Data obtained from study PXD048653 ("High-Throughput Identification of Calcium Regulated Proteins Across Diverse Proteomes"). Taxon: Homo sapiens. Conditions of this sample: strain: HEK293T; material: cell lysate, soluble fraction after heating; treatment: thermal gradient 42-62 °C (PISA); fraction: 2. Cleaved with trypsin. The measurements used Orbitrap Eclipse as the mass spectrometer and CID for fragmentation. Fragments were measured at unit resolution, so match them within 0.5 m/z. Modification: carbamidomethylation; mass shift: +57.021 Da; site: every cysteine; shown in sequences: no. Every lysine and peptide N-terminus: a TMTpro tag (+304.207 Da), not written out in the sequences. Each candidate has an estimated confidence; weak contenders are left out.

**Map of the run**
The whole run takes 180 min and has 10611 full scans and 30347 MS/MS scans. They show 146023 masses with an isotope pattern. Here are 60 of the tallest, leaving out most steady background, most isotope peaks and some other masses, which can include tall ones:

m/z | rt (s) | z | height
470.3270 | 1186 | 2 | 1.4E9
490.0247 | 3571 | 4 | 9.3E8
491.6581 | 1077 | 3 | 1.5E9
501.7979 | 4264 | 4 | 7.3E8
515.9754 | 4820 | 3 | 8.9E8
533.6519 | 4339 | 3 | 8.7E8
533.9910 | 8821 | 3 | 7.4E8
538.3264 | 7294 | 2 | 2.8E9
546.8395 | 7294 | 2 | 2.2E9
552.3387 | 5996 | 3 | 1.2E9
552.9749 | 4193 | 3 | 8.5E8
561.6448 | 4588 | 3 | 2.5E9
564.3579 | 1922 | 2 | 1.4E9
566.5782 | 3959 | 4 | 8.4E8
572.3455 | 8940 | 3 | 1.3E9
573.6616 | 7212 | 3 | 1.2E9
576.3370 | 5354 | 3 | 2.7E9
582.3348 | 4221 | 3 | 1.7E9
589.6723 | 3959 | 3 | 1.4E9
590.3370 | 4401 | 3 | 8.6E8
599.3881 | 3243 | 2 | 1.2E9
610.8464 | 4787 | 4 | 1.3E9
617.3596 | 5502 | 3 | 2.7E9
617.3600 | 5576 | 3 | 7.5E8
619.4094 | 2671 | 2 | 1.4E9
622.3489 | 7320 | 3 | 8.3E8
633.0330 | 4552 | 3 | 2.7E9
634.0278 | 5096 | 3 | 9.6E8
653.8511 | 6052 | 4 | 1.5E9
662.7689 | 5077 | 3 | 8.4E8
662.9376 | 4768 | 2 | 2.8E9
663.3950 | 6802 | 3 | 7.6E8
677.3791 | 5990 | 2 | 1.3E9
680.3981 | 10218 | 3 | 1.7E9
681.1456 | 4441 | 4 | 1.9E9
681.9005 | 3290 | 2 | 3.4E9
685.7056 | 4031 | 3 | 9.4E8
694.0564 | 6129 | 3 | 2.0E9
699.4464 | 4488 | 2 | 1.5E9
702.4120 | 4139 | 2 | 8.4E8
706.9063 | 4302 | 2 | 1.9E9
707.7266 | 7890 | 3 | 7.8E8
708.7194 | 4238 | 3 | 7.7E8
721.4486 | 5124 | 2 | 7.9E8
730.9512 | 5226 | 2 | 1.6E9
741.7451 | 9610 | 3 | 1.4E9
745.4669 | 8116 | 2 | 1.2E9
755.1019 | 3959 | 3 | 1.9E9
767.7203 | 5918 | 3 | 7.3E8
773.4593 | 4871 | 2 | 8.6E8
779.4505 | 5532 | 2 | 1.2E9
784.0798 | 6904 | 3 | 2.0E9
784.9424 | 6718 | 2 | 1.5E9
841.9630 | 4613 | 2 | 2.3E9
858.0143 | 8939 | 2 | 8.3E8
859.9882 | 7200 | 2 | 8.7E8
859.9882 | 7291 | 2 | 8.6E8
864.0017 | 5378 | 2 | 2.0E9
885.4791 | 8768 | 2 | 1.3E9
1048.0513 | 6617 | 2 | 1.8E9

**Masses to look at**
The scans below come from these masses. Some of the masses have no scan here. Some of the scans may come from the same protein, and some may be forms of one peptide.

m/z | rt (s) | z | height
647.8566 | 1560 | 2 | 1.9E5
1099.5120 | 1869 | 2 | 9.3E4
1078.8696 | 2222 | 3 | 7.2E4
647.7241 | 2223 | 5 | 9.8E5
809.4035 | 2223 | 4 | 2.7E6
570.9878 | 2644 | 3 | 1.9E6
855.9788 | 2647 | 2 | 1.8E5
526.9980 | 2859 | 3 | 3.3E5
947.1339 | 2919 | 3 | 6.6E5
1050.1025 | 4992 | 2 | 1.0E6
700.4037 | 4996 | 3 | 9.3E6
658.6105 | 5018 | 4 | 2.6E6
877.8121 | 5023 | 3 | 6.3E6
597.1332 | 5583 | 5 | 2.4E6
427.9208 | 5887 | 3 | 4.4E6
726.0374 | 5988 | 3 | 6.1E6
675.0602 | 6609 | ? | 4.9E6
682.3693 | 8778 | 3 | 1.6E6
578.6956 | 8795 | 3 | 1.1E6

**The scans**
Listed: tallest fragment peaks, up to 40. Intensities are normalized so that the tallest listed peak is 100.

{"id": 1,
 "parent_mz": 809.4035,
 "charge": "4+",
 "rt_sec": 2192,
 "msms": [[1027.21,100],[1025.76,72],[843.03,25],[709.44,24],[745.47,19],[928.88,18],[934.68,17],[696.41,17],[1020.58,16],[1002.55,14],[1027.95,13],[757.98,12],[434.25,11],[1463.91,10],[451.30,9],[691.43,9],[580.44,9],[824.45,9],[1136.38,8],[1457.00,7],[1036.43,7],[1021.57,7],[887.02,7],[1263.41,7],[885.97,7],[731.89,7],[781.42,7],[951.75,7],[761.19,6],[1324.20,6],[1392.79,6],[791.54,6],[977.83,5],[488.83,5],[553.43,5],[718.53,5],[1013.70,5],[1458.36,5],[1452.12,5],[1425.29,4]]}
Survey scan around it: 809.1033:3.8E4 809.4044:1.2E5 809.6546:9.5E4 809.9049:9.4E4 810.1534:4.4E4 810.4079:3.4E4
Matches:
#1 EQREEEVEEEEKEEDEEK, near certain, 99%
Source protein: HIRA-interacting protein 3 (HIRIP3, Q9BW71)
Ions assigned: 843.03 -> b15(3+) | 709.44 -> y3 | 934.68 -> y17(3+) | 757.98 -> y7(2+) | 434.25 -> b1 | 451.30 -> y1 | 691.43 -> y3-H2O | 580.44 -> y2 | 824.45 -> y4 | 887.02 -> y9(2+) | 731.89 -> b9(2+) | 951.75 -> y10(2+) | 488.83 -> b5(2+) | 553.43 -> b6(2+)

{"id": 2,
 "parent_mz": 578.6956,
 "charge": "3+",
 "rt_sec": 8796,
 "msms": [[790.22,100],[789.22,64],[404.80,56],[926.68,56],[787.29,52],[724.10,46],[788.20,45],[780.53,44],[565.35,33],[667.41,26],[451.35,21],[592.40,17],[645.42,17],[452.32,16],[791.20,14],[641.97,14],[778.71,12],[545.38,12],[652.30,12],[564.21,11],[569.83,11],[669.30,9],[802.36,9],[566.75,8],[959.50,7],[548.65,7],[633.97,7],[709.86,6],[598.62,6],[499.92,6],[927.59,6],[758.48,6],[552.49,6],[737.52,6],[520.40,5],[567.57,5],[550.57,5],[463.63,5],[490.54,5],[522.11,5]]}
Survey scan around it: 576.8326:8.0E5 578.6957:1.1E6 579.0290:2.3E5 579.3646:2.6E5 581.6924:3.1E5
Matches:
#1 FLSRPALPFILR, near certain, 99%
Source protein: E3 ubiquitin-protein ligase UBR4 (UBR4, Q5T4S7)
Ions assigned: 404.80 -> b4(2+) | 926.68 -> y8 | 724.10 -> b10(2+) | 780.53 -> b11(2+) | 565.35 -> b2 | 667.41 -> b9(2+) | 645.42 -> y5 | 641.97 -> y11(2+) | 545.38 -> b7(2+) | 652.30 -> b3 | 927.59 -> y8 isotope | 758.48 -> y6

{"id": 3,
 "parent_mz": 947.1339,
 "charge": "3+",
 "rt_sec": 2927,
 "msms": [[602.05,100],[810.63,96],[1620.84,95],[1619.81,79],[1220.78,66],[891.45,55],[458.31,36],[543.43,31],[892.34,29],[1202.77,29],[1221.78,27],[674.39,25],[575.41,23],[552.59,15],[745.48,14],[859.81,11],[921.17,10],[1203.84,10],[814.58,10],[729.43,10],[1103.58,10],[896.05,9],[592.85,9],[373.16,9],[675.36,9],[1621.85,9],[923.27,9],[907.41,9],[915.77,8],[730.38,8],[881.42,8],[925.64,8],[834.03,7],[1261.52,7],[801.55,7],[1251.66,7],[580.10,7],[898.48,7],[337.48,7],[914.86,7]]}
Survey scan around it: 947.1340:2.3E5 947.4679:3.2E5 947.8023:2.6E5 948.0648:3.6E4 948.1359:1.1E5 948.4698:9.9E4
Matches:
#1 AQAVASTSTVPSPSQTMPSCTSPSR, very likely, 90%
Source protein: AN1-type zinc finger protein 2B (ZFAND2B, Q8WV99)
Ions assigned: 810.63 -> y15(2+) | 1620.84 -> y15 isotope | 1619.81 -> y15 | 1220.78 -> b10 | 891.45 -> y8 | 892.34 -> y8 isotope | 1202.77 -> b10-H2O | 1221.78 -> b10 isotope | 674.39 -> b4 | 575.41 -> b3 | 745.48 -> b5 | 859.81 -> y16(2+) | 1203.84 -> b10-H2O isotope | 814.58 -> b6-H2O | 1103.58 -> b9-H2O | 675.36 -> b4 isotope | 801.55 -> y15-H2O(2+) | 1251.66 -> y11

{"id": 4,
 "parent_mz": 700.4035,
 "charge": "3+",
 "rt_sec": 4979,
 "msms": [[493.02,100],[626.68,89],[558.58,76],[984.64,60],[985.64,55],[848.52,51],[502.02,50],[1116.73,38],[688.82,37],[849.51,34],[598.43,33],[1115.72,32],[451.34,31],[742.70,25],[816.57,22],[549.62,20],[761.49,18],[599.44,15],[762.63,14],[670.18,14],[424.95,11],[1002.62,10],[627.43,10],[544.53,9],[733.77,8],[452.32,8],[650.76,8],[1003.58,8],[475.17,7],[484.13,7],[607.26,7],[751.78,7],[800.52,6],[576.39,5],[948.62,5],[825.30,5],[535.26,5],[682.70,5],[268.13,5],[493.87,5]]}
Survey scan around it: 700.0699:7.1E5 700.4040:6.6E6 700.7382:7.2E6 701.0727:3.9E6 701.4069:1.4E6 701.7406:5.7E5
Matches:
#1 ASIGQSPGLPSTTFK, near certain, 99%
Source protein: Regulation of nuclear pre-mRNA domain-containing protein 2 (RPRD2, Q5VT52)
Ions assigned: 493.02 -> y6(2+) or b8-H2O(2+) | 626.68 -> y9(2+) | 558.58 -> b9(2+) | 984.64 -> y6 | 848.52 -> b6 | 502.02 -> b8(2+) | 849.51 -> b6 isotope | 598.43 -> y2 | 1115.72 -> b9 | 451.34 -> y1 | 742.70 -> b13-H2O(2+) | 549.62 -> y7(2+) or b9-H2O(2+) | 761.49 -> b5 | 599.44 -> y2 isotope | 670.18 -> y10(2+) | 424.95 -> b6(2+) | 1002.62 -> b8 | 733.77 -> y11(2+) | 452.32 -> y1 isotope | 1003.58 -> b8 isotope | 800.52 -> y4 | 576.39 -> b3

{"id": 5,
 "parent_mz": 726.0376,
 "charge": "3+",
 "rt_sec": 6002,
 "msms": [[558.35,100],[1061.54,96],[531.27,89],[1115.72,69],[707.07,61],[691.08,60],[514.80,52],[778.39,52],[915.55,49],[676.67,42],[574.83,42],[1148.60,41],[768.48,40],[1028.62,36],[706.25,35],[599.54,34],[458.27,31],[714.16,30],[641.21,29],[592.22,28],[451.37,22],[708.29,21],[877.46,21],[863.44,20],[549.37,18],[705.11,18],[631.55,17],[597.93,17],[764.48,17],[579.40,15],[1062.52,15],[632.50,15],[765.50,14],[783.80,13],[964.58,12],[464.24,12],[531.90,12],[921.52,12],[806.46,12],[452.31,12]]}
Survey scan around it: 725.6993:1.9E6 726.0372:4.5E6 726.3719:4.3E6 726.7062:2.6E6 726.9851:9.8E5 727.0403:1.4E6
Matches:
#1 FTSGAFLSPSVSVQECR, near certain, 99%
Source protein: Nuclear pore complex protein Nup98-Nup96 (NUP98, P52948)
Ions assigned: 558.35 -> b8(2+) | 1061.54 -> y9 | 531.27 -> y9(2+) | 1115.72 -> b8 | 691.08 -> b11-H2O(2+) | 778.39 -> y6 | 915.55 -> b6 | 574.83 -> y10(2+) | 1148.60 -> y10 | 768.48 -> b5 | 1028.62 -> b7 | 592.22 -> y4 | 877.46 -> y7 | 549.37 -> b8-H2O(2+) | 705.11 -> y12(2+) | 631.55 -> y11(2+) | 597.93 -> b9-H2O(2+) | 1062.52 -> y9 isotope | 964.58 -> y8 | 464.24 -> y3 | 921.52 -> b15(2+)

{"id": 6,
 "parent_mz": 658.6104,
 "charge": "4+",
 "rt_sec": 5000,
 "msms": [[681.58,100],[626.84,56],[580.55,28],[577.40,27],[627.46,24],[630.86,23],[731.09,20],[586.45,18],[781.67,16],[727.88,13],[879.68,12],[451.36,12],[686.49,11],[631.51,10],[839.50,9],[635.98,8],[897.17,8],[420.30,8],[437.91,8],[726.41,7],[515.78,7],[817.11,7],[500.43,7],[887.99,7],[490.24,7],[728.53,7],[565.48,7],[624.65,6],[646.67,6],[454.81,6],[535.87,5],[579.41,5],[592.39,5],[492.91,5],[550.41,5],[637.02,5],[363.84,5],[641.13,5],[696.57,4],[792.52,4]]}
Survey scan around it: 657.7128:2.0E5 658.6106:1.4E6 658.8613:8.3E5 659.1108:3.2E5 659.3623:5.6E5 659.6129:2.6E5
Matches:
#1 NCFLCATVTTERPVQVK, near certain, 99%
Source protein: Exocyst complex component 1 (EXOC1, Q9NV70)
Ions assigned: 681.58 -> y9(2+) | 626.84 -> b8-H2O(2+) | 580.55 -> y7(2+) | 630.86 -> y8(2+) | 731.09 -> y10(2+) | 586.45 -> b7(2+) | 781.67 -> y11(2+) | 727.88 -> b10-H2O(2+) | 879.68 -> b12(2+) | 451.36 -> y1 | 686.49 -> b9(2+) | 839.50 -> b4 | 897.17 -> y13(2+) | 726.41 -> b3 | 817.11 -> y12(2+) | 579.41 -> b2 | 550.41 -> y2

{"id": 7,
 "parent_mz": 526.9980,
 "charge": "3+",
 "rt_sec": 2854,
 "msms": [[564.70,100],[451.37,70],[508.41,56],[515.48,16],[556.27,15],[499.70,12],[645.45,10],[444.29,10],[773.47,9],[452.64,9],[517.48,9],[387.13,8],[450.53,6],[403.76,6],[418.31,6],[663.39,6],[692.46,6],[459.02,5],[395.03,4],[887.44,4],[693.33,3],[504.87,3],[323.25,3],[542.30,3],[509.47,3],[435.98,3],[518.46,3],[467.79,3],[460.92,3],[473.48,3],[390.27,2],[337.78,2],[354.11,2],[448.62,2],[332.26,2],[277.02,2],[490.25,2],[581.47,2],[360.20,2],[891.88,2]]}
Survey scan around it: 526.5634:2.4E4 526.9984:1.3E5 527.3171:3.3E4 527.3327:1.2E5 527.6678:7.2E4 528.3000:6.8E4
Matches:
#1 LVQQNQLK, near certain, 99%
Source protein: Molybdenum cofactor biosynthesis protein 1 (MOCS1, Q9NZB8)
Ions assigned: 564.70 -> b7(2+) | 451.37 -> y1 | 508.41 -> b6(2+) | 556.27 -> b7-H2O(2+) or b7-NH3(2+) | 499.70 -> b6-H2O(2+) or b6-NH3(2+) | 645.45 -> b3 | 444.29 -> b5(2+) | 773.47 -> b4 | 517.48 -> b2 | 387.13 -> b4(2+) | 403.76 -> y4(2+) | 418.31 -> b1 | 692.46 -> y3 | 693.33 -> y3 isotope | 518.46 -> b2 isotope | 467.79 -> y5(2+) | 390.27 -> a1 | 581.47 -> y7(2+)

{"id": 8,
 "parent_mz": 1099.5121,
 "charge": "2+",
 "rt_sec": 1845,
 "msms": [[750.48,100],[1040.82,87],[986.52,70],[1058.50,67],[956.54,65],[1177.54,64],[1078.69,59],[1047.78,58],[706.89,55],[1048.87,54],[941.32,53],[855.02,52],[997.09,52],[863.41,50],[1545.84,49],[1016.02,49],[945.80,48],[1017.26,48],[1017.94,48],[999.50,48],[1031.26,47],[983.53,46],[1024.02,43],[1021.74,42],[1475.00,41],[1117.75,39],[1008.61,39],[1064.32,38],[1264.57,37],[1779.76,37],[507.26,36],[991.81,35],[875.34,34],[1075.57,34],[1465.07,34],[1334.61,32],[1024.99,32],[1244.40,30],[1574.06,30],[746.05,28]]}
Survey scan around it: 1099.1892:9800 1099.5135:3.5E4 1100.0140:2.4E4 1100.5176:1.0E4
Matches:
#1 DSENLASPSEYPENGER, very likely, 90%
Source protein: Nuclear pore complex protein Nup98-Nup96 (NUP98, P52948)
Ions assigned: 750.48 -> b4 | 1177.54 -> y10 | 863.41 -> b5 | 1021.74 -> b7 | 1264.57 -> y11 | 507.26 -> b2 | 1334.61 -> b10

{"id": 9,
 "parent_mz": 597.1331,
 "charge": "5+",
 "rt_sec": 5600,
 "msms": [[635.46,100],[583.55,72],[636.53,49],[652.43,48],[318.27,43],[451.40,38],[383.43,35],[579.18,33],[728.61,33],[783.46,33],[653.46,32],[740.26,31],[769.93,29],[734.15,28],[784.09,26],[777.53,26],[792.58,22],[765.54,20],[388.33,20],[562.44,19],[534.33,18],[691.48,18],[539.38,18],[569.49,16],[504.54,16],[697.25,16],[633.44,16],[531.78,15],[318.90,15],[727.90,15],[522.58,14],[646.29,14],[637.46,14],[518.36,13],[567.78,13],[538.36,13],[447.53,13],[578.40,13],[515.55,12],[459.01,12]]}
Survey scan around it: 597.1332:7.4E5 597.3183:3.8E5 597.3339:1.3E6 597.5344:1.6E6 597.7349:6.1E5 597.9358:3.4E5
Matches:
#1 AYLLQNFNEEGTTEKPSK, near certain, 99%
Source protein: E3 ubiquitin-protein ligase UBR4 (UBR4, Q5T4S7)
Ions assigned: 635.46 -> y3 | 636.53 -> y3 isotope | 652.43 -> b3 | 318.27 -> y3(2+) | 451.40 -> y1 | 728.61 -> y8(2+) | 783.46 -> b11-H2O(2+) | 792.58 -> b11(2+) | 765.54 -> b4 | 539.38 -> b2 | 538.36 -> y2

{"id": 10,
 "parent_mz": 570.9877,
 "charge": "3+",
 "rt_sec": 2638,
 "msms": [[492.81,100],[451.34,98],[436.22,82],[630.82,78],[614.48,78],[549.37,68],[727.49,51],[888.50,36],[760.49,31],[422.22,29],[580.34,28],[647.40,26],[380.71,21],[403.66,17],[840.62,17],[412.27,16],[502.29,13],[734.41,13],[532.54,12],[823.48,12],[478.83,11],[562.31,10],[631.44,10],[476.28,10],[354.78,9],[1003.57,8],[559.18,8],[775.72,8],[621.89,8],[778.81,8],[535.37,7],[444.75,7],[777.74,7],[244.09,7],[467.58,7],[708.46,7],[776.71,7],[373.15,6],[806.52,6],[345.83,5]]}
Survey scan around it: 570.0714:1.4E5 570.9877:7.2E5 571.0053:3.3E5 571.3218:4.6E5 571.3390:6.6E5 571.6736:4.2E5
Matches:
#1 NIDLQDQEK, near certain, 99%
Source protein: Coiled-coil domain-containing protein 82 (CCDC82, Q8N4S0)
Ions assigned: 451.34 -> y1 | 630.82 -> b8(2+) | 888.50 -> b5 | 760.49 -> b4 | 580.34 -> y2 | 647.40 -> b3 | 380.71 -> b4(2+) | 412.27 -> y4(2+) | 502.29 -> b6(2+) | 823.48 -> y4 | 562.31 -> y2-H2O | 476.28 -> y5(2+) | 354.78 -> y3(2+) | 1003.57 -> b6 | 621.89 -> b8-H2O(2+) | 444.75 -> b5(2+) | 708.46 -> y3 | 806.52 -> y4-NH3

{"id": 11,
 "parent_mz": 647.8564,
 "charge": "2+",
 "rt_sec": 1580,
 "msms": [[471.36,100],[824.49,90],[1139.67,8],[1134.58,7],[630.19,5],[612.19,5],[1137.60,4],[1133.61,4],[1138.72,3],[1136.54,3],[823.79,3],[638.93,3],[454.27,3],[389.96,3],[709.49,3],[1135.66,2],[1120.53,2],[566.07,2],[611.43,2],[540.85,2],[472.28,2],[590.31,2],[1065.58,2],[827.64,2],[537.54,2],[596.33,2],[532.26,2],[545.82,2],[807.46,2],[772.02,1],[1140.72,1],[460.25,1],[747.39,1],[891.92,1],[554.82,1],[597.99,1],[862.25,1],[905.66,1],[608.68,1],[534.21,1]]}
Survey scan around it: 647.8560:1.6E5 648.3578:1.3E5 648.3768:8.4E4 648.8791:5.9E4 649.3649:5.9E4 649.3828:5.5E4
Matches:
#1 QYLDPAQR, near certain, 98%
Source protein: Methyltransferase-like 26 (METTL26, Q96S19)
Ions assigned: 471.36 -> y4 | 824.49 -> b4 | 638.93 -> prec-H2O(2+) | 454.27 -> y4-NH3 | 709.49 -> b3 | 1120.53 -> b7 | 472.28 -> y4 isotope

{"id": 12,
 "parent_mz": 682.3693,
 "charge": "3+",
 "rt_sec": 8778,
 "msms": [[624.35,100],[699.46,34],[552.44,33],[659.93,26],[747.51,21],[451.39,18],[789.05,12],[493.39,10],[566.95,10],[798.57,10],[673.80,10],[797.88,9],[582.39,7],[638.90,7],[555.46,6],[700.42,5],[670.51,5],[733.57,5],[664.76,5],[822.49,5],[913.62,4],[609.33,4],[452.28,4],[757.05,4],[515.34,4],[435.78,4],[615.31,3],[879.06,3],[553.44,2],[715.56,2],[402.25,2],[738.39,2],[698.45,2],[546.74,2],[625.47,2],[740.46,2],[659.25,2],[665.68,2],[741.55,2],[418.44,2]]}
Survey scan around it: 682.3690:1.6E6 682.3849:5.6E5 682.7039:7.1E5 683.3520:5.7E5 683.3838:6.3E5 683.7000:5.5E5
Matches:
#1 LHWEDFDVFTK, near certain, 99%
Source protein: Synaptojanin-2 (SYNJ2, O15056)
Ions assigned: 624.35 -> b7(2+) | 699.46 -> y3 | 552.44 -> y2 | 747.51 -> b9(2+) | 451.39 -> y1 | 789.05 -> b10-H2O(2+) | 493.39 -> b5(2+) | 566.95 -> b6(2+) | 798.57 -> y4 | 673.80 -> b8(2+) | 797.88 -> b10(2+) | 555.46 -> b2 | 700.42 -> y3 isotope | 913.62 -> y5 | 452.28 -> y1 isotope | 435.78 -> b4(2+) | 553.44 -> y2 isotope | 418.44 -> b1

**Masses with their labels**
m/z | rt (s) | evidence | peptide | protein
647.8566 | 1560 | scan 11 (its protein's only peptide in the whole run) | QYLDPAQR | METTL26 (rests on one peptide)
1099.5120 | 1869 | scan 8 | DSENLASPSEYPENGER | NUP98
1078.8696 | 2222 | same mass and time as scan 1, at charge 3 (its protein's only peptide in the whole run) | EQREEEVEEEEKEEDEEK | HIRIP3 (rests on one peptide)
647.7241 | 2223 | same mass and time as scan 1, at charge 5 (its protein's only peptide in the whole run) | EQREEEVEEEEKEEDEEK | HIRIP3 (rests on one peptide)
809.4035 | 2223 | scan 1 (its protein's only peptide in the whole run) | EQREEEVEEEEKEEDEEK | HIRIP3 (rests on one peptide)
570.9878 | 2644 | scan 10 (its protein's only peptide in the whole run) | NIDLQDQEK | CCDC82 (rests on one peptide)
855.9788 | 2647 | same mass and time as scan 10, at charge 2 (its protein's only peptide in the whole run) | NIDLQDQEK | CCDC82 (rests on one peptide)
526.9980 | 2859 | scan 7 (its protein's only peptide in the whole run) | LVQQNQLK | MOCS1 (rests on one peptide)
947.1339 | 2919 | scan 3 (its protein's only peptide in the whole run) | AQAVASTSTVPSPSQTMPSCTSPSR | ZFAND2B (rests on one peptide)
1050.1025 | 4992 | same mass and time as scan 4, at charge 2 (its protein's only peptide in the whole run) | ASIGQSPGLPSTTFK | RPRD2 (rests on one peptide)
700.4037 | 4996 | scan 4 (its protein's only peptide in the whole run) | ASIGQSPGLPSTTFK | RPRD2 (rests on one peptide)
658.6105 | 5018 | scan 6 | NCFLCATVTTERPVQVK | EXOC1
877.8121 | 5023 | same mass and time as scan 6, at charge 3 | NCFLCATVTTERPVQVK | EXOC1
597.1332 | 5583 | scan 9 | AYLLQNFNEEGTTEKPSK | UBR4
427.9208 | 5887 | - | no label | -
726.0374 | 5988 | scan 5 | FTSGAFLSPSVSVQECR | NUP98
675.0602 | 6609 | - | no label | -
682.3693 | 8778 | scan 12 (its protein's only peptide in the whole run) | LHWEDFDVFTK | SYNJ2 (rests on one peptide)
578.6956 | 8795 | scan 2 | FLSRPALPFILR | UBR4

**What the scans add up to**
- Scans 2 and 9: 2 peptides of E3 ubiquitin-protein ligase UBR4 (UBR4, Q5T4S7). These scans cover residues 1175-1192 and 4713-4724 of its 5183 residues.
- Scans 5 and 8: 2 peptides of Nuclear pore complex protein Nup98-Nup96 (NUP98, P52948). These scans cover residues 617-633 and 1053-1069 of its 1817 residues.